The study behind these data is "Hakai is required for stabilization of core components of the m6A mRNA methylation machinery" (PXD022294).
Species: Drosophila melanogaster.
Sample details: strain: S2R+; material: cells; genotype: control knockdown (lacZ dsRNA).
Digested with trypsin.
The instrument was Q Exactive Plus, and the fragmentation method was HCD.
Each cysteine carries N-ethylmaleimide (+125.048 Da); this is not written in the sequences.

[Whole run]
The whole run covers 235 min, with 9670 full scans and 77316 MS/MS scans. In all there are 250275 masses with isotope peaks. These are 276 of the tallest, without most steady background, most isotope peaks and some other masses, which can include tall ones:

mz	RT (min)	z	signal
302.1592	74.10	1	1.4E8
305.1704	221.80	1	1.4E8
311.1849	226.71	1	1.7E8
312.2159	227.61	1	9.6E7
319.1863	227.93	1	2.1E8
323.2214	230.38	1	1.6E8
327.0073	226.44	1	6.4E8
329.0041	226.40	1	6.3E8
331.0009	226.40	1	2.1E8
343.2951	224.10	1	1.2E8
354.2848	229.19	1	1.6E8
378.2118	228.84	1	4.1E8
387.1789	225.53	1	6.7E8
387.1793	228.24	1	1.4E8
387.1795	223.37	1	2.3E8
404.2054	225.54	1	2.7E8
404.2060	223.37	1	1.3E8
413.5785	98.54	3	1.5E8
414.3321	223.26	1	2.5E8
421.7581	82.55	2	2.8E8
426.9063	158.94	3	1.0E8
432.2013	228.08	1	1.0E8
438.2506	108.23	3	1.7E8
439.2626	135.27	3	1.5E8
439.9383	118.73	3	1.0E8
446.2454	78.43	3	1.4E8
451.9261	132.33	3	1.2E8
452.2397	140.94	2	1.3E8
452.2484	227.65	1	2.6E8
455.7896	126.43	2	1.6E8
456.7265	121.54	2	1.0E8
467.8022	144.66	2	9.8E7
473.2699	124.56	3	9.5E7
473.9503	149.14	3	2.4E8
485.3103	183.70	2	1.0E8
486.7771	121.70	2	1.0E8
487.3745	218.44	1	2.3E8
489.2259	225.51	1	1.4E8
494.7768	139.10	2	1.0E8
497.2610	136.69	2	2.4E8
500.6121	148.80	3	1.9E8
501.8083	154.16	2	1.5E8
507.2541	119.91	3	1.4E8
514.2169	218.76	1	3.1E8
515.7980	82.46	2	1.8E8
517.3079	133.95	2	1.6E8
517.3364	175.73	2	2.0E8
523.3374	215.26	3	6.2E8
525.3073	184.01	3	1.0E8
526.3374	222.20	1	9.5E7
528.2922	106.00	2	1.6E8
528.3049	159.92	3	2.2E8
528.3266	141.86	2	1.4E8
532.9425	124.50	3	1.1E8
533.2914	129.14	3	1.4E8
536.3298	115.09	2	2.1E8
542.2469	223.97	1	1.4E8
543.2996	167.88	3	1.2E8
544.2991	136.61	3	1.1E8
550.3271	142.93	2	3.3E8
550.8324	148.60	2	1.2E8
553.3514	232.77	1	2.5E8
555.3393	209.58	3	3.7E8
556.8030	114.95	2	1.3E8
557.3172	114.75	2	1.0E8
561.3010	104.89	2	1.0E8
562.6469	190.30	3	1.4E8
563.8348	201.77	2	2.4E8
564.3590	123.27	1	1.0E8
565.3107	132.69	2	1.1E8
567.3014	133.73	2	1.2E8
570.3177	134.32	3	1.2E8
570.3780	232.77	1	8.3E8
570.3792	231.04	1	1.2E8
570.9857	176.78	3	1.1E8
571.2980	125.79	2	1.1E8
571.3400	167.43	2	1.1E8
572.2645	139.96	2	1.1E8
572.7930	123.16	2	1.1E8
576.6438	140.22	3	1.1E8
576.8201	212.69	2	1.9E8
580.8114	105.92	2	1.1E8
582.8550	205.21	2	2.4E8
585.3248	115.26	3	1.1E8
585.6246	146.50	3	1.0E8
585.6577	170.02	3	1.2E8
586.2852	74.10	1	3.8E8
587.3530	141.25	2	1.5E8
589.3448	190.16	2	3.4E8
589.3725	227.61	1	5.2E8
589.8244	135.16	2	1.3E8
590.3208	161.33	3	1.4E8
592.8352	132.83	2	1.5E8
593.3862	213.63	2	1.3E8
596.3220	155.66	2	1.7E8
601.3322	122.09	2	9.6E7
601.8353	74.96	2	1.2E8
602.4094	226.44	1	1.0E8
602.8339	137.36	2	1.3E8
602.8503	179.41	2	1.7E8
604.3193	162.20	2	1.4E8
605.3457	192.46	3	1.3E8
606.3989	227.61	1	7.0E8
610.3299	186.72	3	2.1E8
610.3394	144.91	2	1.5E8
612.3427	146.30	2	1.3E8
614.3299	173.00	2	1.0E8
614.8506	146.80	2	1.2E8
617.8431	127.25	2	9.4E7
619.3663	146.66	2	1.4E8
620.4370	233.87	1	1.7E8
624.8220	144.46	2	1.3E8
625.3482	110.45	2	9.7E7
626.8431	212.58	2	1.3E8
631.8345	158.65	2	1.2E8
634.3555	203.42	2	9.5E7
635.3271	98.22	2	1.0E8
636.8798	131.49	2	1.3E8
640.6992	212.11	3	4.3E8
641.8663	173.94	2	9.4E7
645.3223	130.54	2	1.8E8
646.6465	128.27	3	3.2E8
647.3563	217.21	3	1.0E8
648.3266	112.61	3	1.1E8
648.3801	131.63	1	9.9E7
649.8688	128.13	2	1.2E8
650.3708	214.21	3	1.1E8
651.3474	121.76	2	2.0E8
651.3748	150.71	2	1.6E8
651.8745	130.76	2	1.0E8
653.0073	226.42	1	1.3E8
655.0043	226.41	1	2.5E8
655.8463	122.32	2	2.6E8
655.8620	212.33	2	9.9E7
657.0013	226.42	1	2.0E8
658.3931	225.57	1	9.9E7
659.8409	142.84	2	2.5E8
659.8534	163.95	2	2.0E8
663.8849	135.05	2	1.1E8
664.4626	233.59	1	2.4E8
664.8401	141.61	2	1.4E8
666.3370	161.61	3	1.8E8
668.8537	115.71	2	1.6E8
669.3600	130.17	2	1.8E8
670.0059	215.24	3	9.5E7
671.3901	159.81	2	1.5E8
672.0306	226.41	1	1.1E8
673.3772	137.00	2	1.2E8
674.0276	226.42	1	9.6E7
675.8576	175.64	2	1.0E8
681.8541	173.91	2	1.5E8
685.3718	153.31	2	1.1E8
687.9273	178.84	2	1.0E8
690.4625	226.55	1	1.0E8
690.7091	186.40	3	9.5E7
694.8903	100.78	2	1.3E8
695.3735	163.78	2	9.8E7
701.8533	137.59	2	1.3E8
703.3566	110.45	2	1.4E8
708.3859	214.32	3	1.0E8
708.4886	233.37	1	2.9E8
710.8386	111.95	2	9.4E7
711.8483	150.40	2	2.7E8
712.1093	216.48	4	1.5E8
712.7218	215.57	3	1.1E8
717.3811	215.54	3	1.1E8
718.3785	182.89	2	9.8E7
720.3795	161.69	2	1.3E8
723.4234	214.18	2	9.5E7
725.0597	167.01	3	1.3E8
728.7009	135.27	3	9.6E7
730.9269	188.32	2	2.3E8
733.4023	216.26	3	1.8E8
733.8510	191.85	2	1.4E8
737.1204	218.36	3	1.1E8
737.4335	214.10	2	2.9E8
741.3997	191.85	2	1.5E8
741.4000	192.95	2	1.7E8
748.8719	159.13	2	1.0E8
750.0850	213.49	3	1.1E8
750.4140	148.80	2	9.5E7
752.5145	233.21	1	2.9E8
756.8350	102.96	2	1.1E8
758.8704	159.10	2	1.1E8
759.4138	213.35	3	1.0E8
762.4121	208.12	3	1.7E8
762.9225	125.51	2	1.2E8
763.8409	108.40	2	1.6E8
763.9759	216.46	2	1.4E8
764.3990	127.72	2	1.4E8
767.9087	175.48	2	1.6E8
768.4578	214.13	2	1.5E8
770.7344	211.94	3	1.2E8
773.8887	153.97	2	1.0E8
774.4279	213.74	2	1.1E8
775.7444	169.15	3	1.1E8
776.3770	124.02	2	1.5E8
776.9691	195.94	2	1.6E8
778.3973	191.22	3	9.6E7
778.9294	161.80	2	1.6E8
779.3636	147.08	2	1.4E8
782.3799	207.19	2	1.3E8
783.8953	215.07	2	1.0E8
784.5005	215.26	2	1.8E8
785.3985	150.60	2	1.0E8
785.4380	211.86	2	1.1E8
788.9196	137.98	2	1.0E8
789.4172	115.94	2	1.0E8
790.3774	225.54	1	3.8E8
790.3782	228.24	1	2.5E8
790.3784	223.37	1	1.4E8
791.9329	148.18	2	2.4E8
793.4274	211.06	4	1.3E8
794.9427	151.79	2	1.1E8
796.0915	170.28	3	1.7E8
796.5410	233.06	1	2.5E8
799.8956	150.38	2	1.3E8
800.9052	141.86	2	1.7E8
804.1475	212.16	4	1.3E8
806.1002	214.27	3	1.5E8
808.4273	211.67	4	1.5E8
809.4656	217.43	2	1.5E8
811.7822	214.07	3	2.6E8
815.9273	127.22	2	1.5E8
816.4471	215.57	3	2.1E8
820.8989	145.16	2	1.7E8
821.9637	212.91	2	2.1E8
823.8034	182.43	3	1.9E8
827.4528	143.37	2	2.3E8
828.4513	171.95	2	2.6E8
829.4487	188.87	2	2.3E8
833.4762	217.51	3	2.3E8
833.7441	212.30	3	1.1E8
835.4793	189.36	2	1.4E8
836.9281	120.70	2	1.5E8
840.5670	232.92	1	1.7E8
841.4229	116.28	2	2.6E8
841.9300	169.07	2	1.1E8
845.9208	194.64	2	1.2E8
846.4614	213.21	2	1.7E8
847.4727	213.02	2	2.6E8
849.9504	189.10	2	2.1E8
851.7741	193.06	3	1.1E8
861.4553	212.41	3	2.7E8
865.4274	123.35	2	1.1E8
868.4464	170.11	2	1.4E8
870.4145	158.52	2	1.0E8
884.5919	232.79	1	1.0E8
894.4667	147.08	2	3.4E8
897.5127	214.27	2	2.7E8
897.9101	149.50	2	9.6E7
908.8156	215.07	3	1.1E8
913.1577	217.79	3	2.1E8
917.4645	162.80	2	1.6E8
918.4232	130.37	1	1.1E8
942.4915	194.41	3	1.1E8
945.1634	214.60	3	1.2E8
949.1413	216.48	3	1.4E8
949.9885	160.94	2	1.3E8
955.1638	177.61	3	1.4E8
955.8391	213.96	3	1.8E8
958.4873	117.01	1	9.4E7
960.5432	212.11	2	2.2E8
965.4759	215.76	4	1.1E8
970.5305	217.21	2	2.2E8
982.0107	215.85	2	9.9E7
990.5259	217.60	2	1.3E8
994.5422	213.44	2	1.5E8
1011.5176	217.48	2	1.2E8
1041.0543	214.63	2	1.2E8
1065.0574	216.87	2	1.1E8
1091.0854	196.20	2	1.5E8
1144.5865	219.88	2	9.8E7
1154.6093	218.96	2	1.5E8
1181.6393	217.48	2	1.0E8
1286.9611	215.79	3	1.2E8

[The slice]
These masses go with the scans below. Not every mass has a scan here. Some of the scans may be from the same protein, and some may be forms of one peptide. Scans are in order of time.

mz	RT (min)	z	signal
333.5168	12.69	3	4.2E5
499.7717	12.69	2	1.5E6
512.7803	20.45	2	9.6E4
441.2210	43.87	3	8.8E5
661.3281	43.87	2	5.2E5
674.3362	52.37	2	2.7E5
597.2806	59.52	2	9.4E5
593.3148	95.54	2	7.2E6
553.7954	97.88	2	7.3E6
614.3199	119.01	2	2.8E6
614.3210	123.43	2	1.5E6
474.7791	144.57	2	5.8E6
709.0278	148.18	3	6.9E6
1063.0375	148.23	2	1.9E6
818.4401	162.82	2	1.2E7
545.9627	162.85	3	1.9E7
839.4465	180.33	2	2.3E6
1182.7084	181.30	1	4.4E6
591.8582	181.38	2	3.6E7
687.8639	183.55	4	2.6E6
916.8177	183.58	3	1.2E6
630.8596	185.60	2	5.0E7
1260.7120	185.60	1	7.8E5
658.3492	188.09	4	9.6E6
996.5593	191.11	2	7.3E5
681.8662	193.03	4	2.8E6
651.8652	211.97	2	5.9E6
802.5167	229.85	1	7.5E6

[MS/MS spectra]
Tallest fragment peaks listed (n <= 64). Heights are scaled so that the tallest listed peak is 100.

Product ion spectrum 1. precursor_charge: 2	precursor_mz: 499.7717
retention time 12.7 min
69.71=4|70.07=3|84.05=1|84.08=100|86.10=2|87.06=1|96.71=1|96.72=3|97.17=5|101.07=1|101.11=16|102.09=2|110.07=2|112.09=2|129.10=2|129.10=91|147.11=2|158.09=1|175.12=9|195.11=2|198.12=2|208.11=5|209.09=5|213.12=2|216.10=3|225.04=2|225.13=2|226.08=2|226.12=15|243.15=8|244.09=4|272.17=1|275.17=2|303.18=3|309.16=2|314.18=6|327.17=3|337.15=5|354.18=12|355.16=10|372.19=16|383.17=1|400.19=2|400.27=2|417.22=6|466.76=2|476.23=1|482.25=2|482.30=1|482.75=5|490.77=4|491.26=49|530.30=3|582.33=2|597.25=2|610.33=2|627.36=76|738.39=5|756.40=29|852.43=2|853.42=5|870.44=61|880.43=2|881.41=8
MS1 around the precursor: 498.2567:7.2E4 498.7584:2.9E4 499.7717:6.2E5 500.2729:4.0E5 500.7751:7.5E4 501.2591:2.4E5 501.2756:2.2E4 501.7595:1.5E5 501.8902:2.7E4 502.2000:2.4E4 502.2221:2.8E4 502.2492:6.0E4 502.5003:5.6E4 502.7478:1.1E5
Explained peaks: 175.12: y1+ +R, 303.18: y2+ +Q, 417.22: y3+ +N, 530.30: y4+ +I, 627.36: y5+ +P, 314.18: y5++, 756.40: y6+ +E, 870.44: y7+ +N, 243.15: b2+ +KN, 372.19: b3+ +E, 582.33: b5+ +PI, 158.09: y1-NH3+, 400.19: y3-NH3+, 610.33: y5-NH3+, 738.39: y6-H2O+, 852.43: y7-H2O+, 853.42: y7-NH3+, 225.13: b2-H2O+, 226.12: b2-NH3+, 354.18: b3-H2O+, 355.16: b3-NH3+, 101.11: a1+, 490.77: precursor-H2O++, 491.26: precursor-NH3++, 216.10: internal NE-CO, 226.08: internal NE-H2O, 244.09: internal NE, 70.07: imm P, 84.05: imm E-H2O, 84.08: imm K-NH3, 86.10: imm L/I, 87.06: imm N, 101.07: imm Q, 112.09: imm R-NH3
Sequences that fit:
  KNEPINQR [99%]
Protein: FI04003p (CG1371-RA, B9EQR0)

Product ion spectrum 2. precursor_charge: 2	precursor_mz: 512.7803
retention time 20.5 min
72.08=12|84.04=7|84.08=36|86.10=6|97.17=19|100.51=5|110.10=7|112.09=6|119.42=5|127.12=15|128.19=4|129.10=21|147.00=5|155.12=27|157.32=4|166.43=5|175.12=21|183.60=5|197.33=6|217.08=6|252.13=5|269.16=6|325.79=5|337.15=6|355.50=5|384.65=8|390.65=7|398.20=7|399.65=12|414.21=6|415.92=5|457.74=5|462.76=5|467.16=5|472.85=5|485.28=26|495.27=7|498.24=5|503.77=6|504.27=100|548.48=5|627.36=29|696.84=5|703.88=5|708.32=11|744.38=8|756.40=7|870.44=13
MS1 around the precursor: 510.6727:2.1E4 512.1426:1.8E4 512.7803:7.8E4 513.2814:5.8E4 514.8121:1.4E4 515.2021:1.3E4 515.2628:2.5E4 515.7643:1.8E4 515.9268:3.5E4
Against scan 1, this peptide measures about 26.02 Da heavier. Shared peaks include scan 1's y1+, y5+, y6+ and y7+. Shifted by that mass: scan 1's b2+ to 269.16, b3+ to 398.20.
Explained peaks: 175.12: y1+ +R, 627.36: y5+, 756.40: y6+ +E, 870.44: y7+ +N, 155.12: b1+ +[+26.0157]-K, 269.16: b2+ +N, 398.20: b3+ +E, 252.13: b2-NH3+, 127.12: a1+, 504.27: precursor-NH3++, 84.04: imm E-H2O, 84.08: imm K-NH3, 86.10: imm L/I, 112.09: imm R-NH3
Sequences that fit:
  [+26.0157]-KNEPINQR [85%]
Protein: FI04003p (CG1371-RA, B9EQR0)

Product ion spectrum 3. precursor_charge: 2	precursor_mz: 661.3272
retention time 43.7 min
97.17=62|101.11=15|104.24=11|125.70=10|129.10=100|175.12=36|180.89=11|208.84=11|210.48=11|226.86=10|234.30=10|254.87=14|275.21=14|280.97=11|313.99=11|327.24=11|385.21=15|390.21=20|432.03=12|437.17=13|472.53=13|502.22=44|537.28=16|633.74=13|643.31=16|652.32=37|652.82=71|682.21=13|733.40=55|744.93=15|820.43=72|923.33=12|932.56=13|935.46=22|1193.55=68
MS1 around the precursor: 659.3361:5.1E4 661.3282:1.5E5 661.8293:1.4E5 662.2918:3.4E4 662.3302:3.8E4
Explained peaks: 175.12: y1+ +R, 390.21: y3+ +SQ, 537.28: y4+ +F, 733.40: y6+ +PV, 820.43: y7+ +S, 935.46: y8+ +D, 1193.55: y11+ +GNS, 502.22: b5+, 101.11: a1+, 652.32: precursor-H2O++, 652.82: precursor-NH3++
Sequences that fit:
  KGNSDSPVFSQR [99%]
Protein: FI04003p (CG1371-RA, B9EQR0)

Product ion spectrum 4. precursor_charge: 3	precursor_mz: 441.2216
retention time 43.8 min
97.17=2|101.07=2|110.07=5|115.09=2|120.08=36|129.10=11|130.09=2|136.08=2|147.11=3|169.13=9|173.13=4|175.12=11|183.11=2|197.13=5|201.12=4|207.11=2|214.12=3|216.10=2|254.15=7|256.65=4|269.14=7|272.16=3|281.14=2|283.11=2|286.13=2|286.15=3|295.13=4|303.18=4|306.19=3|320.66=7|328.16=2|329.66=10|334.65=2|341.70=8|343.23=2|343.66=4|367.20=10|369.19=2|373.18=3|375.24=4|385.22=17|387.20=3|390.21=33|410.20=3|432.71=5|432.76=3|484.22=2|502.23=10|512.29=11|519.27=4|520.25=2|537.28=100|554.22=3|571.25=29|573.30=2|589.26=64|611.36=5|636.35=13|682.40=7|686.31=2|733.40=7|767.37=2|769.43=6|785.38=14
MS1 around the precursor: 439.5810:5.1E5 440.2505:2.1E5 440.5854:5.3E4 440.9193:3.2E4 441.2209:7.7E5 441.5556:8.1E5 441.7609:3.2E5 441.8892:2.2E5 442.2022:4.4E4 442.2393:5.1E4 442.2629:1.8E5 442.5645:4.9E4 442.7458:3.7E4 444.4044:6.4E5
Same neutral mass as scan 3, at another charge and at about the same time. Shared peaks include that scan's b5+, y1+, y3+, y4+ and y6+.
Explained peaks: 175.12: y1+ +R, 303.18: y2+ +Q, 390.21: y3+ +S, 537.28: y4+ +F, 269.14: y4++, 636.35: y5+ +V, 733.40: y6+ +P, 367.20: y6++, 387.20: b4+, 502.23: b5+ +D, 589.26: b6+ +S, 295.13: b6++, 686.31: b7+ +P, 343.66: b7++, 785.38: b8+ +V, 286.15: y2-NH3+, 373.18: y3-NH3+, 519.27: y4-H2O+, 520.25: y4-NH3+, 369.19: b4-H2O+, 484.22: b5-H2O+, 571.25: b6-H2O+, 286.13: b6-H2O++, 334.65: b7-H2O++, 767.37: b8-H2O+, 169.13: internal PV-CO, 197.13: internal PV, 216.10: internal SQ, 101.07: imm Q, 120.08: imm F
Sequences that fit:
  KGNSDSPVFSQR [99%]
Protein: FI04003p (CG1371-RA, B9EQR0)

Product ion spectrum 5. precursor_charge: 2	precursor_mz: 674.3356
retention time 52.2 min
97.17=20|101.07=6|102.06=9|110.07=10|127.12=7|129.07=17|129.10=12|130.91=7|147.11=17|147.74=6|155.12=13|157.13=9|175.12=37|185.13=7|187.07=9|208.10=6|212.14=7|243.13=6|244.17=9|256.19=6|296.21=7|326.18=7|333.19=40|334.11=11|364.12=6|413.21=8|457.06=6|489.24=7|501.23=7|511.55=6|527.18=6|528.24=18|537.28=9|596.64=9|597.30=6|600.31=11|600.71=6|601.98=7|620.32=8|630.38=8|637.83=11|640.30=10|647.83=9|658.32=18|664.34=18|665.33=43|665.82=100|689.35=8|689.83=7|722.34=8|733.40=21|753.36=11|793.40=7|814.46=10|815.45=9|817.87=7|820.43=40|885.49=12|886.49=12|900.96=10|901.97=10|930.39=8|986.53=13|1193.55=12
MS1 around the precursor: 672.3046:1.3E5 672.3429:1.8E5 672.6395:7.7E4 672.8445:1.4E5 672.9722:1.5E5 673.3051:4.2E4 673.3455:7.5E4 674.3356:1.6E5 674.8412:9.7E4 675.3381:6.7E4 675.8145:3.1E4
Compared with scan 4, the neutral mass is about 26.01 Da heavier. Shared peaks include that scan's y1+, y4+ and y6+. Shifted by that mass: scan 4's b4+ to 413.21, b5+ to 528.24.
Explained peaks: 175.12: y1+ +R, 537.28: y4+ +FSQ, 733.40: y6+ +PV, 820.43: y7+ +S, 1193.55: y11+, 155.12: b1+ +[+26.0157]-K, 212.14: b2+ +G, 326.18: b3+ +N, 413.21: b4+ +S, 528.24: b5+ +D, 793.40: b8-H2O+, 127.12: a1+, 665.33: precursor-H2O++, 665.82: precursor-NH3++, 101.07: imm Q
Sequences that fit:
  [+26.0157]-KGNSDSPVFSQR [90%]
Protein: FI04003p (CG1371-RA, B9EQR0)

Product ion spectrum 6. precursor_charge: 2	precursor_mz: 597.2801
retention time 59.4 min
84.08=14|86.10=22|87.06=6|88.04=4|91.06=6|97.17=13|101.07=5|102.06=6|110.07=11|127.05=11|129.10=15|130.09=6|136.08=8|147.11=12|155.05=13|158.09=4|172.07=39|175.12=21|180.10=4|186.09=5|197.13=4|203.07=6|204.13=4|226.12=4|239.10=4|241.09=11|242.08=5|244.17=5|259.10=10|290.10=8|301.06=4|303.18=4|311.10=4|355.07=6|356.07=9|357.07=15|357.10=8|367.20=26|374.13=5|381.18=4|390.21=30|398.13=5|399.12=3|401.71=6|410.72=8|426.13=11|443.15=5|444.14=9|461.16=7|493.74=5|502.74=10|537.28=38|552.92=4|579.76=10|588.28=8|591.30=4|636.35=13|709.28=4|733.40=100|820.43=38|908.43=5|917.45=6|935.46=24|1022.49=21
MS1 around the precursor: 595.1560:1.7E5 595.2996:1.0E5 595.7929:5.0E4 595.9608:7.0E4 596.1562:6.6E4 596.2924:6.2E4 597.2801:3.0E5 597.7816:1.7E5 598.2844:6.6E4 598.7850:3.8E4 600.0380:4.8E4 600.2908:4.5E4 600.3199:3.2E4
Compared with scan 3, this peptide measures about 128.09 Da lighter. Recurring here: scan 3's y1+, y3+, y4+, y6+, y7+ and y8+. Shifted by that mass: scan 3's b5+ to 374.13 (b4+ here).
Explained peaks: 175.12: y1+ +R, 303.18: y2+ +Q, 390.21: y3+ +S, 537.28: y4+ +F, 636.35: y5+ +V, 733.40: y6+ +P, 367.20: y6++, 820.43: y7+ +S, 410.72: y7++, 935.46: y8+ +D, 1022.49: y9+ +S, 172.07: b2+ +GN, 259.10: b3+ +S, 374.13: b4+ +D, 461.16: b5+ +S, 158.09: y1-NH3+, 401.71: y7-H2O++, 917.45: y8-H2O+, 502.74: y9-H2O++, 155.05: b2-NH3+, 241.09: b3-H2O+, 242.08: b3-NH3+, 357.10: b4-NH3+, 443.15: b5-H2O+, 444.14: b5-NH3+, 588.28: precursor-H2O++, 197.13: internal PV, 203.07: internal SD, 290.10: internal SDS, 87.06: imm N, 88.04: imm D, 101.07: imm Q
Sequences that fit:
  GNSDSPVFSQR [99%]
Protein: FI04003p (CG1371-RA, B9EQR0)

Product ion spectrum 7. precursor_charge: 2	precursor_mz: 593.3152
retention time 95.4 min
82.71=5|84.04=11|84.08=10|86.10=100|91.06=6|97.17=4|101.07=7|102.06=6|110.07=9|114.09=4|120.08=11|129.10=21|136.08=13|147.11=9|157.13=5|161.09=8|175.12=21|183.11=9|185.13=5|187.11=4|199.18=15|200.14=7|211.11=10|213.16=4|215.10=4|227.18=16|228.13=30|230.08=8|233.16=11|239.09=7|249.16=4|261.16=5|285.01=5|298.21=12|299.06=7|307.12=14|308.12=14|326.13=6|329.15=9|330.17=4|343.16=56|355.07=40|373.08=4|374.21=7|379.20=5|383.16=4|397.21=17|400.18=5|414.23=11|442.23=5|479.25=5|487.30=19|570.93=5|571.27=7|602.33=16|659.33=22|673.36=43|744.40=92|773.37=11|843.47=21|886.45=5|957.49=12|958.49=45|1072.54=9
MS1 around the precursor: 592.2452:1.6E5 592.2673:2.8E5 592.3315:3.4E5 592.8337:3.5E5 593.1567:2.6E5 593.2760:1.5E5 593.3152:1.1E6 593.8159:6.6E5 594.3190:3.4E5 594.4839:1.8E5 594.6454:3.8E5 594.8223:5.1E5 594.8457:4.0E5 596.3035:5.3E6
Explained peaks: 175.12: y1+ +R, 374.21: y3+ +AQ, 487.30: y4+ +L, 602.33: y5+ +D, 673.36: y6+ +A, 744.40: y7+ +A, 843.47: y8+ +V, 958.49: y9+ +D, 1072.54: y10+ +N, 228.13: b2+ +LN, 343.16: b3+ +D, 442.23: b4+ +V, 211.11: b2-NH3+, 326.13: b3-NH3+, 200.14: a2+, 414.23: a4+, 157.13: internal LA-CO, 185.13: internal LA, 187.11: internal DV-CO, 215.10: internal DV, 230.08: internal ND, 329.15: internal NDV, 400.18: internal NDVA, 84.04: imm Q-NH3, 86.10: imm L/I, 101.07: imm Q
Sequences that fit:
  LNDVAADLAQR [99%]
Protein: FI04003p (CG1371-RA, B9EQR0)

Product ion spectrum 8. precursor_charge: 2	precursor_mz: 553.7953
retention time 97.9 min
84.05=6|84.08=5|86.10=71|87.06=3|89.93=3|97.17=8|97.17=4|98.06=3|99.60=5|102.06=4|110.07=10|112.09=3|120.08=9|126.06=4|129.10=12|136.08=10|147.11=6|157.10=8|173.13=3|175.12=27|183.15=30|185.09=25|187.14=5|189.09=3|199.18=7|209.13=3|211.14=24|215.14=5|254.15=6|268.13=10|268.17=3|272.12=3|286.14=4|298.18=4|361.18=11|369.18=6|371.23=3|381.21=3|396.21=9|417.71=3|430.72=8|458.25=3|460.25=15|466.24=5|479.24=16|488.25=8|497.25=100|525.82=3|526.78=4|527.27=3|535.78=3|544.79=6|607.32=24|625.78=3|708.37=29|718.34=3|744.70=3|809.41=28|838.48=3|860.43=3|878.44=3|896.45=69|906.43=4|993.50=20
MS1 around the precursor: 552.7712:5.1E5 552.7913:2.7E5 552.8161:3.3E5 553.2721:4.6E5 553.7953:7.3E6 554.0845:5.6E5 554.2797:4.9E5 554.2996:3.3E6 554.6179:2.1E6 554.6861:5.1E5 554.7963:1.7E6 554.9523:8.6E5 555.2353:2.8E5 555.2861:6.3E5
Explained peaks: 175.12: y1+ +R, 361.18: y3+ +AD, 460.25: y4+ +V, 607.32: y5+ +F, 708.37: y6+ +T, 809.41: y7+ +T, 896.45: y8+ +S, 993.50: y9+ +P, 497.25: y9++, 211.14: b2+ +LP, 298.18: b3+ +S, 396.21: y7-H2O++, 878.44: y8-H2O+, 488.25: y9-H2O++, 381.21: b4-H2O+, 183.15: a2+, 544.79: precursor-H2O++, 157.10: internal PS-CO, 185.09: internal PS, 189.09: internal ST, 268.13: internal PST-H2O, 286.14: internal PST, 86.10: imm L/I, 112.09: imm R-NH3, 120.08: imm F
Sequences that fit:
  LPSTTFVADR [99%]
Protein: FI04003p (CG1371-RA, B9EQR0)

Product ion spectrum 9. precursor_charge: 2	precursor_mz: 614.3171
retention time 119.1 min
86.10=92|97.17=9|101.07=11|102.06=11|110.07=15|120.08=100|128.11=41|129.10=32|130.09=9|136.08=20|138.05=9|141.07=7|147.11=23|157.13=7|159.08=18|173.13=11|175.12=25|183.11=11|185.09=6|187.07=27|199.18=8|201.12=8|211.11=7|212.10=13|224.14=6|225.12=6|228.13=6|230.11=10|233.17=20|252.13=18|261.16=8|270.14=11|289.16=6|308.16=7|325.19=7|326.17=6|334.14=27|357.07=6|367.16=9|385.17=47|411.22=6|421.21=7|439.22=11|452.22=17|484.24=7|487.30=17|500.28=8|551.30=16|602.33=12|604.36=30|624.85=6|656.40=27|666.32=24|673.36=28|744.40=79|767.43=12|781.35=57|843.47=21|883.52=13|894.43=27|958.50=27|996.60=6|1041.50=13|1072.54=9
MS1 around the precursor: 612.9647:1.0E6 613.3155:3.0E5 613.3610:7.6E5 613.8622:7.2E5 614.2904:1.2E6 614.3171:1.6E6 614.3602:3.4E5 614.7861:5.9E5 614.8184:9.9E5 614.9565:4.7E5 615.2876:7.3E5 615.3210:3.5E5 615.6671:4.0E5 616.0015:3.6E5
Relative to scan 7, this peptide measures about 42.00 Da heavier. The peaks in common include scan 7's y1+, y4+, y5+, y6+, y7+, y8+, y9+ and y10+. Shifted by that mass: that scan's b2+ to 270.14, b3+ to 385.17, b4+ to 484.24.
Explained peaks: 175.12: y1+ +R, 487.30: y4+ +LAQ, 602.33: y5+ +D, 673.36: y6+ +A, 744.40: y7+ +A, 843.47: y8+ +V, 958.50: y9+ +D, 1072.54: y10+ +N, 270.14: b2+ +[+42.0106]-LN, 385.17: b3+ +D, 484.24: b4+ +V, 252.13: b2-H2O+, 367.16: b3-H2O+, 128.11: a1+, 86.10: imm L/I, 101.07: imm Q
Sequences that fit:
  [+42.0106]-LNDVAADLAQR [85%]
Protein: FI04003p (CG1371-RA, B9EQR0)

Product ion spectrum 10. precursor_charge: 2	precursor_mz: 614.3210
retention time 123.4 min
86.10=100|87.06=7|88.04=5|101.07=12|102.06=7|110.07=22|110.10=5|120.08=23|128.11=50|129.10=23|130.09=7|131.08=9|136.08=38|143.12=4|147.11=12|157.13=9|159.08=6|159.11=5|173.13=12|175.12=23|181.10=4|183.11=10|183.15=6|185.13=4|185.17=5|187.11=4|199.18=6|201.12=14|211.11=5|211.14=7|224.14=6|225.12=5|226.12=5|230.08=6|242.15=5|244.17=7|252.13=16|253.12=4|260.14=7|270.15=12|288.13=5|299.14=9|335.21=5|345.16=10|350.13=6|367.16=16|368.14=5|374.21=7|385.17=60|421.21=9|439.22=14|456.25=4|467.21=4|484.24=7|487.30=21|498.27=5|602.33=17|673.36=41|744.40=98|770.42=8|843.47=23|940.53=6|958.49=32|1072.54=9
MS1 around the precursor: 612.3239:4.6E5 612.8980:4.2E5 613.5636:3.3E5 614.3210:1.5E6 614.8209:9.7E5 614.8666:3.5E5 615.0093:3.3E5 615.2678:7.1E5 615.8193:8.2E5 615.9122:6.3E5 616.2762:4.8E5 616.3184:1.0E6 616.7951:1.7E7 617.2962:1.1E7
The same precursor as scan 9, but 4 min later. Recurring here: scan 9's y1+, y4+, y5+, y6+, y7+, y8+, y9+ and y10+.
Explained peaks: 175.12: y1+ +R, 374.21: y3+ +AQ, 487.30: y4+ +L, 602.33: y5+ +D, 673.36: y6+ +A, 744.40: y7+ +A, 843.47: y8+ +V, 958.49: y9+ +D, 1072.54: y10+ +N, 270.15: b2+ +[+42.0106]-LN, 385.17: b3+ +D, 484.24: b4+ +V, 252.13: b2-H2O+, 253.12: b2-NH3+, 367.16: b3-H2O+, 368.14: b3-NH3+, 467.21: b4-NH3+, 128.11: a1+, 242.15: a2+, 456.25: a4+, 157.13: internal LA-CO, 185.13: internal LA, 230.08: internal ND, 86.10: imm L/I, 87.06: imm N, 88.04: imm D, 101.07: imm Q
Sequences that fit:
  [+42.0106]-LNDVAADLAQR [65%]
Protein: FI04003p (CG1371-RA, B9EQR0), if the peptide is right

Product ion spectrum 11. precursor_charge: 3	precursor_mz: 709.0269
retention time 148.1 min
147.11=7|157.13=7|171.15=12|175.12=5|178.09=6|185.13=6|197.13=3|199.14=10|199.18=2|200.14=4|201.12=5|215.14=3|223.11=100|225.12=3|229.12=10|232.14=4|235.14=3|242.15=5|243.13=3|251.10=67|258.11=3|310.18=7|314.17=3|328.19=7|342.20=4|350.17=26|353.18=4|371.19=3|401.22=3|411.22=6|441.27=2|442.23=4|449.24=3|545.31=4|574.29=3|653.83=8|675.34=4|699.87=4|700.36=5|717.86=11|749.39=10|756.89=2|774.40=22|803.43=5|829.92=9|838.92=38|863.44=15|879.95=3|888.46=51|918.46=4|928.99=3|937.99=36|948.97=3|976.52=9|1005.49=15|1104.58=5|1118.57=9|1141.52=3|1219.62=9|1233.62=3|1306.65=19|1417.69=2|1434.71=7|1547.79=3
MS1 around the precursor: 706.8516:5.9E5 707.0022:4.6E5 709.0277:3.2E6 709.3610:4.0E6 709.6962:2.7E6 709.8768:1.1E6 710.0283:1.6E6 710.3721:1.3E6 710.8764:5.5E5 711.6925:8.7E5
Explained peaks: 147.11: y1+ +K, 310.18: y2+ +Y, 411.22: y3+ +T, 574.29: y4+ +Y, 675.34: y5+ +T, 803.43: y6+ +K, 918.46: y7+ +D, 1005.49: y8+ +S, 1118.57: y9+ +L, 1219.62: y10+ +T, 1306.65: y11+ +S, 653.83: y11++, 1434.71: y12+ +Q, 717.86: y12++, 1547.79: y13+ +L, 774.40: y13++, 838.92: y14++ +E, 888.46: y15++ +V, 937.99: y16++ +V, 251.10: b2+ +SY, 350.17: b3+ +V, 449.24: b4+ +V, 1417.69: y12-NH3+, 829.92: y14-H2O++, 928.99: y16-H2O++, 223.11: a2+, 171.15: internal VV-CO, 197.13: internal TL-H2O, 199.14: internal VV, 201.12: internal LS, 215.14: internal TL, 225.12: internal EL-H2O, 229.12: internal VE, 242.15: internal LQ, 243.13: internal EL, 328.19: internal VVE, 342.20: internal VEL, 353.18: internal ELQ-H2O, 371.19: internal ELQ, 441.27: internal VVEL
Sequences that fit:
  SYVVELQSTLSDKTYTYK [99%]
Protein: FI04003p (CG1371-RA, B9EQR0)

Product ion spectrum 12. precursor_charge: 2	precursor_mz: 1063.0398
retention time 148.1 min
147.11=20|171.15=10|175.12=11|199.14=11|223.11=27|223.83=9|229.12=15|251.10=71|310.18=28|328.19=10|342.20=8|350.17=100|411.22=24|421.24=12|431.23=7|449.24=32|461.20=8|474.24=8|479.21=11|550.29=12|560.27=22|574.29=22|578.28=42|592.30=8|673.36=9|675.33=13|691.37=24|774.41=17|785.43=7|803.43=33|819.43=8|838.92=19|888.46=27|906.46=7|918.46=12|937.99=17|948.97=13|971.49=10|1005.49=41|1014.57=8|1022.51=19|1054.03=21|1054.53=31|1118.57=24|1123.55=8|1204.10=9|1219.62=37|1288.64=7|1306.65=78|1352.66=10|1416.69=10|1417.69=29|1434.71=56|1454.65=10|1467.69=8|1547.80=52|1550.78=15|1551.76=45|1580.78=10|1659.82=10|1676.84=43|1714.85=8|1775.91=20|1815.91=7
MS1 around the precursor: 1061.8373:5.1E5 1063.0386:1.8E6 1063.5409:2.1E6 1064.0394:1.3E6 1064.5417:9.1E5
Same neutral mass as scan 11, at another charge and at about the same time. Recurring here: scan 11's y10+, y11+, y12+, y13+, y13++, y14++, y15++ and y16++.
Explained peaks: 147.11: y1+ +K, 310.18: y2+ +Y, 411.22: y3+ +T, 574.29: y4+ +Y, 675.33: y5+ +T, 803.43: y6+ +K, 918.46: y7+ +D, 1005.49: y8+ +S, 1118.57: y9+ +L, 1219.62: y10+ +T, 1306.65: y11+ +S, 1434.71: y12+ +Q, 1547.80: y13+ +L, 774.41: y13++, 1676.84: y14+ +E, 838.92: y14++, 1775.91: y15+ +V, 888.46: y15++, 937.99: y16++ +V, 251.10: b2+ +SY, 350.17: b3+ +V, 449.24: b4+ +V, 578.28: b5+ +E, 691.37: b6+ +L, 819.43: b7+ +Q, 906.46: b8+ +S, 1714.85: b15+, 1815.91: b16+ +T, 1288.64: y11-H2O+, 1416.69: y12-H2O+, 1417.69: y12-NH3+, 1659.82: y14-NH3+, 431.23: b4-H2O+, 560.27: b5-H2O+, 673.36: b6-H2O+, 223.11: a2+, 421.24: a4+, 550.29: a5+, 1054.03: precursor-H2O++, 1054.53: precursor-NH3++, 171.15: internal VV-CO, 199.14: internal VV, 229.12: internal VE, 328.19: internal VVE, 342.20: internal VEL
Sequences that fit:
  SYVVELQSTLSDKTYTYK [99%]
Protein: FI04003p (CG1371-RA, B9EQR0)

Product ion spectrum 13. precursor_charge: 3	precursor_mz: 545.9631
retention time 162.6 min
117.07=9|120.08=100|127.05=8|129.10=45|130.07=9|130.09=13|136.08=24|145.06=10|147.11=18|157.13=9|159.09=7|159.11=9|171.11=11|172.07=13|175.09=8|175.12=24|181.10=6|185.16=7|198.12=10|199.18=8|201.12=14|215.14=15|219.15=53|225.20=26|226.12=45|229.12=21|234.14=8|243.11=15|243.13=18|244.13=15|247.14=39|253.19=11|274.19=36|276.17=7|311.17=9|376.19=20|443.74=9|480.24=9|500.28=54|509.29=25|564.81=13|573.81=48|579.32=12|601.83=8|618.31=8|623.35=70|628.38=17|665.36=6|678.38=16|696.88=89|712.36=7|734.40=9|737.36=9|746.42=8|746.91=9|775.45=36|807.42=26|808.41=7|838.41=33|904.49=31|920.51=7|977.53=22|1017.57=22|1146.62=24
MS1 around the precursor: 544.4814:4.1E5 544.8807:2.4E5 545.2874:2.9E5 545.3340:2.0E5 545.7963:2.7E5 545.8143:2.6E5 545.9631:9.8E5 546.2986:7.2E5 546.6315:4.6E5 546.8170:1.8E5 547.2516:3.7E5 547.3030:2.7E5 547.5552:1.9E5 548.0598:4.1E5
Explained peaks: 175.12: y1+ +R, 274.19: y2+ +V, 500.28: y4+ +PE, 628.38: y5+ +K, 775.45: y6+ +F, 904.49: y7+ +E, 1017.57: y8+ +L, 509.29: y8++, 1146.62: y9+ +E, 573.81: y9++, 623.35: y10++ +V, 696.88: y11++ +F, 746.42: y12++ +V, 145.06: b2+ +GS, 244.13: b3+ +V, 443.74: y7-H2O++, 564.81: y9-H2O++, 127.05: b2-H2O+, 226.12: b3-H2O+, 117.07: a2+, 201.12: internal VE-CO, 215.14: internal EL-CO, 219.15: internal VF-CO, 229.12: internal VE, 243.13: internal EL, 247.14: internal VF, 276.17: internal FK, 376.19: internal FVE, 120.08: imm F, 746.91: y12++ M+1
Sequences that fit:
  GSVFVELEFKPEVR [99%]
Protein: FI04003p (CG1371-RA, B9EQR0)

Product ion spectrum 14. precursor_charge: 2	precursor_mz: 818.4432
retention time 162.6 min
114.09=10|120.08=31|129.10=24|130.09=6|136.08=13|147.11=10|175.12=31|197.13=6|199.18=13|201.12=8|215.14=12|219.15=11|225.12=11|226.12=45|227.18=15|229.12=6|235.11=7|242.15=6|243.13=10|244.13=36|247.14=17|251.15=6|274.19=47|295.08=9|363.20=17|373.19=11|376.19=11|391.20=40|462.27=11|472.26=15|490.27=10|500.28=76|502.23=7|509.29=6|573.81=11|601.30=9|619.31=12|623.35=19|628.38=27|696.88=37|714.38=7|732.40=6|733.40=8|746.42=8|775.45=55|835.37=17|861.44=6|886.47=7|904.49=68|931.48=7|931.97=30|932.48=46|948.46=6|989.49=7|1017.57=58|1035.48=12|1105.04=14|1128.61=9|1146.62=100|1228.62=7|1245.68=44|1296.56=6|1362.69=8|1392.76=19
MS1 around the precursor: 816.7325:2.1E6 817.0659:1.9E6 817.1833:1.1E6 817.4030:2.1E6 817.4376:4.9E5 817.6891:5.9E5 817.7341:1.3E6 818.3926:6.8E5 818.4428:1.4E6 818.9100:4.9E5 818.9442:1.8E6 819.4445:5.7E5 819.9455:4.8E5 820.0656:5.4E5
The same neutral mass as scan 13, in a different charge state and at about the same time. The peaks in common include scan 13's y7+, y8+, y8++, y9+, y9++, y10++, y11++ and y12++.
Explained peaks: 175.12: y1+ +R, 274.19: y2+ +V, 500.28: y4+ +PE, 628.38: y5+ +K, 775.45: y6+ +F, 904.49: y7+ +E, 1017.57: y8+ +L, 509.29: y8++, 1146.62: y9+ +E, 573.81: y9++, 1245.68: y10+ +V, 623.35: y10++, 1392.76: y11+ +F, 696.88: y11++, 746.42: y12++ +V, 244.13: b3+ +GSV, 391.20: b4+ +F, 490.27: b5+ +V, 619.31: b6+ +E, 732.40: b7+ +L, 861.44: b8+ +E, 1362.69: b12+, 886.47: y7-H2O+, 1128.61: y9-H2O+, 226.12: b3-H2O+, 373.19: b4-H2O+, 472.26: b5-H2O+, 601.30: b6-H2O+, 714.38: b7-H2O+, 363.20: a4+, 462.27: a5+, 201.12: internal VE-CO, 215.14: internal EL-CO, 219.15: internal VF-CO, 225.12: internal EL-H2O, 229.12: internal VE, 243.13: internal EL, 247.14: internal VF, 376.19: internal FVE, 120.08: imm F
Sequences that fit:
  GSVFVELEFKPEVR [99%]
Protein: FI04003p (CG1371-RA, B9EQR0)

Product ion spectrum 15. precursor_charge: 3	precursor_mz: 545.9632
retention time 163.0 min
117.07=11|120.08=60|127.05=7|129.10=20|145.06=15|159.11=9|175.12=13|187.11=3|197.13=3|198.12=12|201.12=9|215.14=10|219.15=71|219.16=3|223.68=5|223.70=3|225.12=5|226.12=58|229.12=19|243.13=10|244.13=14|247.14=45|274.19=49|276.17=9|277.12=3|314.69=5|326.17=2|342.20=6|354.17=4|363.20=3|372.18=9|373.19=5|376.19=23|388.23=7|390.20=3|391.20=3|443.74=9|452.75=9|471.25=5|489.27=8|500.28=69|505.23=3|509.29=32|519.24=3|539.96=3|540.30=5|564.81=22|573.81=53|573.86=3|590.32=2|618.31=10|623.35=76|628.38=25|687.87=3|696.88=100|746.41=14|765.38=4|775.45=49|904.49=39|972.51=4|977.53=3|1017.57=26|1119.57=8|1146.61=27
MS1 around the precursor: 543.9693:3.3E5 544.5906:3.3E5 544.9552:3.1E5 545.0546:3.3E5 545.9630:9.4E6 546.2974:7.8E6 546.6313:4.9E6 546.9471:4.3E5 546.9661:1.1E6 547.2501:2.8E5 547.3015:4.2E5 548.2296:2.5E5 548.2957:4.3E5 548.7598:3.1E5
Same precursor as scan 13 and at about the same time. Recurring here: scan 13's y7+, y8+, y8++, y9+, y9++, y10++, y11++ and y12++.
Explained peaks: 175.12: y1+ +R, 274.19: y2+ +V, 500.28: y4+ +PE, 628.38: y5+ +K, 314.69: y5++, 775.45: y6+ +F, 388.23: y6++, 904.49: y7+ +E, 452.75: y7++, 1017.57: y8+ +L, 509.29: y8++, 1146.61: y9+ +E, 573.81: y9++, 623.35: y10++ +V, 696.88: y11++ +F, 746.41: y12++ +V, 145.06: b2+ +GS, 244.13: b3+ +V, 391.20: b4+ +F, 443.74: y7-H2O++, 564.81: y9-H2O++, 687.87: y11-H2O++, 127.05: b2-H2O+, 226.12: b3-H2O+, 373.19: b4-H2O+, 1119.57: b10-NH3+, 117.07: a2+, 363.20: a4+, 539.96: precursor-H2O+++, 159.11: internal SV-CO, 187.11: internal SV, 201.12: internal VE-CO, 215.14: internal EL-CO, 219.15: internal VF-CO, 225.12: internal EL-H2O, 229.12: internal VE, 243.13: internal EL, 247.14: internal VF, 276.17: internal FK, 277.12: internal EF, 326.17: internal PEV, 342.20: internal VEL, 354.17: internal ELE-H2O, 372.18: internal ELE, 376.19: internal FVE, 390.20: internal LEF, 471.25: internal VELE, 489.27: internal FVEL, 519.24: internal ELEF, 120.08: imm F, 540.30: precursor-H2O+++ M+1
Sequences that fit:
  GSVFVELEFKPEVR [99%]
Protein: FI04003p (CG1371-RA, B9EQR0)

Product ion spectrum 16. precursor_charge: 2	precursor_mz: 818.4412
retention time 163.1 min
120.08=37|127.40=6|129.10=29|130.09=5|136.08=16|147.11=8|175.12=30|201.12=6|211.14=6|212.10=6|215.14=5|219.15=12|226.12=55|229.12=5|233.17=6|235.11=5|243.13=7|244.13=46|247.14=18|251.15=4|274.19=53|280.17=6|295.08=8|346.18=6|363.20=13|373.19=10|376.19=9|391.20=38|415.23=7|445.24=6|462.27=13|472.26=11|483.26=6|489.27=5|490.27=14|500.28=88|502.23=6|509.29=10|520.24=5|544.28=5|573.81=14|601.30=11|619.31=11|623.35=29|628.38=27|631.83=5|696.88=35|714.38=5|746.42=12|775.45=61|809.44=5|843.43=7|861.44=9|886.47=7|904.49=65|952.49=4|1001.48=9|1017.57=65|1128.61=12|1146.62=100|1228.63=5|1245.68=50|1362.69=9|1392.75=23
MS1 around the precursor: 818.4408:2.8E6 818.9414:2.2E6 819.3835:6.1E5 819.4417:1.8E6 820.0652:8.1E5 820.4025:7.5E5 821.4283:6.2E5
The same neutral mass as scan 15, at another charge and at about the same time. Shared peaks include scan 15's y7+, y8+, y8++, y9+, y9++, y10++, y11++ and y12++.
Explained peaks: 175.12: y1+ +R, 274.19: y2+ +V, 500.28: y4+ +PE, 628.38: y5+ +K, 775.45: y6+ +F, 904.49: y7+ +E, 1017.57: y8+ +L, 509.29: y8++, 1146.62: y9+ +E, 573.81: y9++, 1245.68: y10+ +V, 623.35: y10++, 1392.75: y11+ +F, 696.88: y11++, 746.42: y12++ +V, 244.13: b3+ +GSV, 391.20: b4+ +F, 490.27: b5+ +V, 619.31: b6+ +E, 861.44: b8+ +LE, 1362.69: b12+, 483.26: y4-NH3+, 886.47: y7-H2O+, 1128.61: y9-H2O+, 226.12: b3-H2O+, 373.19: b4-H2O+, 472.26: b5-H2O+, 601.30: b6-H2O+, 714.38: b7-H2O+, 843.43: b8-H2O+, 363.20: a4+, 462.27: a5+, 809.44: precursor-H2O++, 201.12: internal VE-CO, 215.14: internal EL-CO, 219.15: internal VF-CO, 229.12: internal VE, 243.13: internal EL, 247.14: internal VF, 376.19: internal FVE, 489.27: internal FVEL, 120.08: imm F
Sequences that fit:
  GSVFVELEFKPEVR [99%]
Protein: FI04003p (CG1371-RA, B9EQR0)

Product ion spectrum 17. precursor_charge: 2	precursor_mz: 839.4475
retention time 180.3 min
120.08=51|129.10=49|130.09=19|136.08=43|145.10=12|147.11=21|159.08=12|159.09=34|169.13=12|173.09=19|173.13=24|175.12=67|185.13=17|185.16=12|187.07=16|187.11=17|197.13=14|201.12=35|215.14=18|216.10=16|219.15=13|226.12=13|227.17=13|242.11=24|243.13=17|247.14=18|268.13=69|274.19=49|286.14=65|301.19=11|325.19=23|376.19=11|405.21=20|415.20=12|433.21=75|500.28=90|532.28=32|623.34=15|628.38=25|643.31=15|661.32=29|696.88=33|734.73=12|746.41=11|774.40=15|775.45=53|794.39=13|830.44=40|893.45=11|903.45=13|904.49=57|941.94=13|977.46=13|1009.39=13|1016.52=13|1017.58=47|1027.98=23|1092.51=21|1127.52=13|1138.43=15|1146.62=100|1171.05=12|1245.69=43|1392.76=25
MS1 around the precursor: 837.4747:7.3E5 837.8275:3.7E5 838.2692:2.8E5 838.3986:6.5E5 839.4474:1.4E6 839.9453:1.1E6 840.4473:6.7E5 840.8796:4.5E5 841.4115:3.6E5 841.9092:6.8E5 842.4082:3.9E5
Relative to scan 14, the neutral mass is about 42.01 Da heavier. Shared peaks include scan 14's y7+, y8+, y9+, y10+, y10++, y11+, y11++ and y12++. Shifted by that mass: scan 14's b3+ to 286.14, b4+ to 433.21, b5+ to 532.28, b6+ to 661.32, b7+ to 774.40.
Explained peaks: 175.12: y1+ +R, 274.19: y2+ +V, 500.28: y4+ +PE, 628.38: y5+ +K, 775.45: y6+ +F, 904.49: y7+ +E, 1017.58: y8+ +L, 1146.62: y9+ +E, 1245.69: y10+ +V, 623.34: y10++, 1392.76: y11+ +F, 696.88: y11++, 746.41: y12++ +V, 187.07: b2+ +[+42.0106]-GS, 286.14: b3+ +V, 433.21: b4+ +F, 532.28: b5+ +V, 661.32: b6+ +E, 774.40: b7+ +L, 903.45: b8+ +E, 268.13: b3-H2O+, 415.20: b4-H2O+, 643.31: b6-H2O+, 159.08: a2+, 405.21: a4+, 830.44: precursor-H2O++, 187.11: internal SV, 215.14: internal EL-CO, 219.15: internal VF-CO, 243.13: internal EL, 247.14: internal VF, 376.19: internal FVE, 120.08: imm F
Sequences that fit:
  [+42.0106]-GSVFVELEFKPEVR [80%]
Protein: FI04003p (CG1371-RA, B9EQR0), if the peptide is right

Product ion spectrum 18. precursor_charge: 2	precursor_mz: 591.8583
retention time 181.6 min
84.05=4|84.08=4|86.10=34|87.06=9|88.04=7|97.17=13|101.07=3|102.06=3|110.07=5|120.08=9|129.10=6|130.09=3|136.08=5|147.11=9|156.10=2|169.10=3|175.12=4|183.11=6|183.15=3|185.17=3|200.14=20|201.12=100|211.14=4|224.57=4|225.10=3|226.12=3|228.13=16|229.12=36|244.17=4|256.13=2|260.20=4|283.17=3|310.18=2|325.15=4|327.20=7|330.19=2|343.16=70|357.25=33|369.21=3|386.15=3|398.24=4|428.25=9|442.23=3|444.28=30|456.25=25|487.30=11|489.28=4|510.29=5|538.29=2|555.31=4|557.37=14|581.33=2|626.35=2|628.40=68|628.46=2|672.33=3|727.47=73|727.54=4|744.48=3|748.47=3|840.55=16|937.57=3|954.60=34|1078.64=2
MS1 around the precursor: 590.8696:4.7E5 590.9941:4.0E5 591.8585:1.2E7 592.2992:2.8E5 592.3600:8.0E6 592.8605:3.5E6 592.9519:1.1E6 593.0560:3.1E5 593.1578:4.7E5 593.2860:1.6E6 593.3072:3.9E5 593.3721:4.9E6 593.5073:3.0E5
Explained peaks: 147.11: y1+ +K, 260.20: y2+ +L, 357.25: y3+ +P, 444.28: y4+ +S, 557.37: y5+ +I, 628.40: y6+ +A, 727.47: y7+ +V, 840.55: y8+ +L, 954.60: y9+ +N, 229.12: b2+ +DI, 343.16: b3+ +N, 456.25: b4+ +L, 555.31: b5+ +V, 626.35: b6+ +A, 129.10: y1-H2O+, 130.09: y1-NH3+, 937.57: y9-NH3+, 325.15: b3-H2O+, 538.29: b5-NH3+, 88.04: a1+, 201.12: a2+, 428.25: a4+, 183.15: internal PL-CO, 200.14: internal IN-CO, 211.14: internal PL, 228.13: internal IN, 327.20: internal NLV, 369.21: internal AISP, 398.24: internal NLVA, 84.08: imm K-NH3, 86.10: imm L/I, 87.06: imm N
Sequences that fit:
  DINLVAISPLK [99%]
Protein: FI04003p (CG1371-RA, B9EQR0)

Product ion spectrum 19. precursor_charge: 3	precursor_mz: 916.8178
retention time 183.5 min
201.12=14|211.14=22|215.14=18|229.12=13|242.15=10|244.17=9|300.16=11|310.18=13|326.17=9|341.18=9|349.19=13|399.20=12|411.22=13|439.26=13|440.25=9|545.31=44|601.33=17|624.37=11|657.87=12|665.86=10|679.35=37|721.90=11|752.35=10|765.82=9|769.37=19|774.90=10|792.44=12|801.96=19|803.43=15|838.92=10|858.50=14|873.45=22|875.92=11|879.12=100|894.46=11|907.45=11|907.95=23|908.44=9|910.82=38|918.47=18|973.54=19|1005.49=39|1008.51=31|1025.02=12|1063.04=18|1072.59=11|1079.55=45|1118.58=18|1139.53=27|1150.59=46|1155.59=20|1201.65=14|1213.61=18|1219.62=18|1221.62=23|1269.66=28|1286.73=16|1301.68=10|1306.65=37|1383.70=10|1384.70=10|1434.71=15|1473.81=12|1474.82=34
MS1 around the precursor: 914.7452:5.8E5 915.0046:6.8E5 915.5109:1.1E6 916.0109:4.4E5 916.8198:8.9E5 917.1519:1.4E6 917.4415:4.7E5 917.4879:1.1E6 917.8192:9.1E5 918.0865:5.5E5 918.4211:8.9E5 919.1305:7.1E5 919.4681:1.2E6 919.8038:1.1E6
Against scan 12, the neutral mass is about 623.37 Da heavier. Recurring here: that scan's y6+, y7+, y8+, y9+, y10+, y11+, y12+ and y14++. Shifted by that mass: scan 12's b3+ to 973.54 (b9+ here), b5+ to 1201.65 (b11+ here).
Explained peaks: 310.18: y2+ +YK, 411.22: y3+ +T, 803.43: y6+ +KTY, 918.47: y7+ +D, 1005.49: y8+ +S, 1118.58: y9+ +L, 1219.62: y10+ +T, 1306.65: y11+ +S, 1434.71: y12+ +Q, 838.92: y14++ +EL, 1063.04: y18++, 1155.59: y20++ +GK, 1269.66: y22++ +LD, 879.12: y23+++ +P, 211.14: b2+ +IP, 439.26: b4+ +LD, 624.37: b6+ +GK, 973.54: b9+ +SYV, 1201.65: b11+ +VE, 601.33: b11++, 657.87: b12++ +L, 721.90: b13++ +Q, 1301.68: b23++, 910.82: precursor-H2O+++, 326.17: internal PLD
Sequences that fit:
  IPLDGKSYVVELQSTLSDKTYTYK [98%]
Protein: FI04003p (CG1371-RA, B9EQR0)

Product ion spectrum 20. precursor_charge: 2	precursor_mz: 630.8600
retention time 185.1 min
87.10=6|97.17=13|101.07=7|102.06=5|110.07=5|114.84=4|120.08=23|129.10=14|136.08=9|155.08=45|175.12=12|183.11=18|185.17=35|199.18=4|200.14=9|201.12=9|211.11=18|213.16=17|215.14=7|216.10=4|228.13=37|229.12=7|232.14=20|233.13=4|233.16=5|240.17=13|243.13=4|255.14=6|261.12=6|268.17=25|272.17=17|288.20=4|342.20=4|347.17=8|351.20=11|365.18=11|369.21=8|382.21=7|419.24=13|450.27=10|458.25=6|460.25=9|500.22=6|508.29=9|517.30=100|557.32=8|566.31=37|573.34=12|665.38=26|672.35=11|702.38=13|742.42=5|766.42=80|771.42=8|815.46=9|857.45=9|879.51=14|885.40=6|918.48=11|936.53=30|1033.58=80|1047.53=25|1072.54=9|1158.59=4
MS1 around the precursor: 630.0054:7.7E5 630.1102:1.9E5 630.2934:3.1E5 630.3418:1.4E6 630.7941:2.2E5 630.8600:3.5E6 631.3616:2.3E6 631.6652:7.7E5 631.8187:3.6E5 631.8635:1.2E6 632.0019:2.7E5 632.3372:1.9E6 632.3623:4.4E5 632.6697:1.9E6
Explained peaks: 175.12: y1+ +R, 272.17: y2+ +P, 419.24: y3+ +F, 566.31: y4+ +F, 665.38: y5+ +V, 766.42: y6+ +T, 879.51: y7+ +I, 936.53: y8+ +G, 1033.58: y9+ +P, 517.30: y9++, 228.13: b2+ +LN, 382.21: b4+ +PG, 255.14: y2-NH3+, 460.25: y8-NH3++, 508.29: y9-H2O++, 211.11: b2-NH3+, 365.18: b4-NH3+, 200.14: a2+, 155.08: internal PG, 183.11: internal TV-H2O, 201.12: internal TV, 215.14: internal IT, 268.17: internal PGI, 369.21: internal PGIT, 120.08: imm F
Sequences that fit:
  LNPGITVFFPR [99%]
Protein: FI04003p (CG1371-RA, B9EQR0)

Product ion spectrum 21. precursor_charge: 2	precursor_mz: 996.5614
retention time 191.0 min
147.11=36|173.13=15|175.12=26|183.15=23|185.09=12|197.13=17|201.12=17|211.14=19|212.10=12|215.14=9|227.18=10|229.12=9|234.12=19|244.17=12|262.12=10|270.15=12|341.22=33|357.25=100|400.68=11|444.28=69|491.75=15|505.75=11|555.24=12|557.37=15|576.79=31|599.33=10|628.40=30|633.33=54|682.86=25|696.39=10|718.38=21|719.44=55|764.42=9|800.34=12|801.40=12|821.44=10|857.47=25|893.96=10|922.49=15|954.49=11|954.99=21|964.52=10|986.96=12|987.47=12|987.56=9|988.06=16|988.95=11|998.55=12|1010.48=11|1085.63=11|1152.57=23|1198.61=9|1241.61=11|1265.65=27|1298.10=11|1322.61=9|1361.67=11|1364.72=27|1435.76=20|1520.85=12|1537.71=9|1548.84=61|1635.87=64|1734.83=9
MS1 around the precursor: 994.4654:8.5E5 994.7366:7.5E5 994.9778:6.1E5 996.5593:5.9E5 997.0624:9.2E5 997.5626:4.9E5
Against scan 18, this peptide measures about 809.41 Da heavier. Shared peaks include scan 18's y1+, y3+, y4+, y5+ and y6+. Moved by the same mass: that scan's b3+ to 1152.57 (b10+ here), b4+ to 1265.65 (b11+ here), b5+ to 1364.72 (b12+ here), b6+ to 1435.76 (b13+ here).
Explained peaks: 147.11: y1+ +K, 357.25: y3+ +PL, 444.28: y4+ +S, 557.37: y5+ +I, 628.40: y6+ +A, 719.44: y13++, 197.13: b2+ +[+26.0157]-VA, 555.24: b5+ +NED, 1152.57: b10+, 576.79: b10++, 1265.65: b11+ +L, 633.33: b11++, 1364.72: b12+ +V, 682.86: b12++, 1435.76: b13+ +A, 718.38: b13++, 1548.84: b14+ +I, 1635.87: b15+ +S, 1520.85: a14+, 987.56: precursor-H2O++, 173.13: internal IS-CO, 183.15: internal PL-CO, 185.09: internal SP, 201.12: internal IS, 211.14: internal PL, 229.12: internal DI, 341.22: internal INL, 988.06: precursor-H2O++ M+1
Sequences that fit:
  [+26.0157]-VANEDVRDINLVAISPLK [65%]
Protein: FI04003p (CG1371-RA, B9EQR0), if the peptide is right

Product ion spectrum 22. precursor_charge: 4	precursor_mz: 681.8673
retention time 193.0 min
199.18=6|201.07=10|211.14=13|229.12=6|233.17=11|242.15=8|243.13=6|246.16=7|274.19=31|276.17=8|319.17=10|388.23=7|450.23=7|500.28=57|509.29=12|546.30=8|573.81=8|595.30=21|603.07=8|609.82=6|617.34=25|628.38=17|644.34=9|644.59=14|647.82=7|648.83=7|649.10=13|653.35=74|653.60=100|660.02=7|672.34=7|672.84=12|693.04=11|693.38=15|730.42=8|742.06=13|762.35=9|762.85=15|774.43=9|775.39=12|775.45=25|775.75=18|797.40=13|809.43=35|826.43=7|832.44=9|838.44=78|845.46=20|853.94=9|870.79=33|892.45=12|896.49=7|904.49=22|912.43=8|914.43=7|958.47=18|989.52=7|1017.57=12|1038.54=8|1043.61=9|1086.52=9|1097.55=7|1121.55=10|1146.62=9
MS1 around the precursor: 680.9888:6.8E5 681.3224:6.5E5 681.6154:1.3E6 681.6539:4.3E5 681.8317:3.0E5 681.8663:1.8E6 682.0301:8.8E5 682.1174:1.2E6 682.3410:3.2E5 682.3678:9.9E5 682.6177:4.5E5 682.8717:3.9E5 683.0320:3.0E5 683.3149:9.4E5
Explained peaks: 274.19: y2+ +VR, 500.28: y4+ +PE, 628.38: y5+ +K, 775.45: y6+ +F, 388.23: y6++, 904.49: y7+ +E, 1017.57: y8+ +L, 509.29: y8++, 1146.62: y9+ +E, 573.81: y9++, 896.49: y15++, 989.52: y17++ +AD, 660.02: y17+++, 693.04: y18+++ +V, 775.75: y20+++ +TF, 809.43: y21+++ +T, 838.44: y22+++ +S, 870.79: y23+++ +P, 653.35: y23++++, 211.14: b2+ +LP, 853.94: b16++, 742.06: b20+++, 229.12: internal VE, 243.13: internal EL, 276.17: internal FK, 653.60: y23++++ M+1, 693.38: y18+++ M+1
Sequences that fit:
  LPSTTFVADRGSVFVELEFKPEVR picked at isotope +1 [99%]
Protein: FI04003p (CG1371-RA, B9EQR0)

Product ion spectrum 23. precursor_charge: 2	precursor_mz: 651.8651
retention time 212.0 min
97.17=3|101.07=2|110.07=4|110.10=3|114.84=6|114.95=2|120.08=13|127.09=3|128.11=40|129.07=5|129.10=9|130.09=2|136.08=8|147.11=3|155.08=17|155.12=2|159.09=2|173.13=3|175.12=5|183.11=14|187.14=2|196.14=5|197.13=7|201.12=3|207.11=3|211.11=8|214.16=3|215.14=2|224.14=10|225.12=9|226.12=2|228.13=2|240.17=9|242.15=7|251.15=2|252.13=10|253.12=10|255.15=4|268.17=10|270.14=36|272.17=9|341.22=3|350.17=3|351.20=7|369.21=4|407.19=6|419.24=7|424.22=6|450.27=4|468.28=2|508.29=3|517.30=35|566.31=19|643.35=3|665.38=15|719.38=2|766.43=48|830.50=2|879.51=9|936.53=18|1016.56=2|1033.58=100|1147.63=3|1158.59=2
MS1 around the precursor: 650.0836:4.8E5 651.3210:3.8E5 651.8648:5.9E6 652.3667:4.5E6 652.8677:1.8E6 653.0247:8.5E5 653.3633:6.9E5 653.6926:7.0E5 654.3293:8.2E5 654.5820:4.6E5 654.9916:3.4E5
Explained peaks: 175.12: y1+ +R, 272.17: y2+ +P, 419.24: y3+ +F, 566.31: y4+ +F, 665.38: y5+ +V, 766.43: y6+ +T, 879.51: y7+ +I, 936.53: y8+ +G, 1033.58: y9+ +P, 517.30: y9++, 1147.63: y10+ +N, 270.14: b2+ +[+42.0106]-LN, 424.22: b4+ +PG, 255.15: y2-NH3+, 1016.56: y9-NH3+, 508.29: y9-H2O++, 252.13: b2-H2O+, 253.12: b2-NH3+, 350.17: b3-NH3+, 407.19: b4-NH3+, 128.11: a1+, 242.15: a2+, 643.35: precursor-NH3++, 127.09: internal PG-CO, 155.08: internal PG, 173.13: internal TV-CO, 183.11: internal TV-H2O, 187.14: internal IT-CO, 197.13: internal IT-H2O, 201.12: internal TV, 215.14: internal IT, 268.17: internal PGI, 369.21: internal PGIT, 468.28: internal PGITV, 120.08: imm F
Sequences that fit:
  [+42.0106]-LNPGITVFFPR [45%]
Protein: FI04003p (CG1371-RA, B9EQR0), if the peptide is right

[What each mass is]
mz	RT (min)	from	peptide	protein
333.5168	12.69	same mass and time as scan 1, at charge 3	KNEPINQR	FI04003p (B9EQR0)
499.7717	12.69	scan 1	KNEPINQR	FI04003p (B9EQR0)
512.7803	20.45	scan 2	[+26.0157]-KNEPINQR	FI04003p (B9EQR0)
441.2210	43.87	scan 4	KGNSDSPVFSQR	FI04003p (B9EQR0)
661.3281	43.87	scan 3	KGNSDSPVFSQR	FI04003p (B9EQR0)
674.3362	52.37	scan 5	[+26.0157]-KGNSDSPVFSQR	FI04003p (B9EQR0)
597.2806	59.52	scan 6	GNSDSPVFSQR	FI04003p (B9EQR0)
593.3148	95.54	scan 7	LNDVAADLAQR	FI04003p (B9EQR0)
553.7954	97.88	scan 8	LPSTTFVADR	FI04003p (B9EQR0)
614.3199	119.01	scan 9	[+42.0106]-LNDVAADLAQR	FI04003p (B9EQR0)
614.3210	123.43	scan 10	[+42.0106]-LNDVAADLAQR (uncertain)	FI04003p (B9EQR0), if the peptide is right
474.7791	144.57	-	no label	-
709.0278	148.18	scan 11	SYVVELQSTLSDKTYTYK	FI04003p (B9EQR0)
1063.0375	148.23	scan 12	SYVVELQSTLSDKTYTYK	FI04003p (B9EQR0)
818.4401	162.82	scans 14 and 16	GSVFVELEFKPEVR	FI04003p (B9EQR0)
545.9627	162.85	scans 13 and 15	GSVFVELEFKPEVR	FI04003p (B9EQR0)
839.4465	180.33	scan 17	[+42.0106]-GSVFVELEFKPEVR (uncertain)	FI04003p (B9EQR0), if the peptide is right
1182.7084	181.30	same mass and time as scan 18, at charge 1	DINLVAISPLK	FI04003p (B9EQR0)
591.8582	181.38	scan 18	DINLVAISPLK	FI04003p (B9EQR0)
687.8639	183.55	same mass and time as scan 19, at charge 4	IPLDGKSYVVELQSTLSDKTYTYK	FI04003p (B9EQR0)
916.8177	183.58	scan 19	IPLDGKSYVVELQSTLSDKTYTYK	FI04003p (B9EQR0)
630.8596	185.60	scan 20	LNPGITVFFPR	FI04003p (B9EQR0)
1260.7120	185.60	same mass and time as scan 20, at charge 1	LNPGITVFFPR	FI04003p (B9EQR0)
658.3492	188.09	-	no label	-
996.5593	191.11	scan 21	[+26.0157]-VANEDVRDINLVAISPLK (uncertain)	FI04003p (B9EQR0), if the peptide is right
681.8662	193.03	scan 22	LPSTTFVADRGSVFVELEFKPEVR picked at isotope +1	FI04003p (B9EQR0)
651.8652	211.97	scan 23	[+42.0106]-LNPGITVFFPR (only a guess)	FI04003p (B9EQR0), if the peptide is right
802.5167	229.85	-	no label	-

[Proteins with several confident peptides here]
- Scans 1, 2, 3, 4, 5, 6, 7, 8, 9, 11, 12, 13, 14, 15, 16, 18, 19, 20 and 22: 11 peptides of FI04003p (CG1371-RA, B9EQR0). These scans cover residues 997-1007, 1033-1044, 1055-1113, 1154-1164 and 1173-1180 of its 1200 residues. Scans 10, 17, 21 and 23 may belong here too.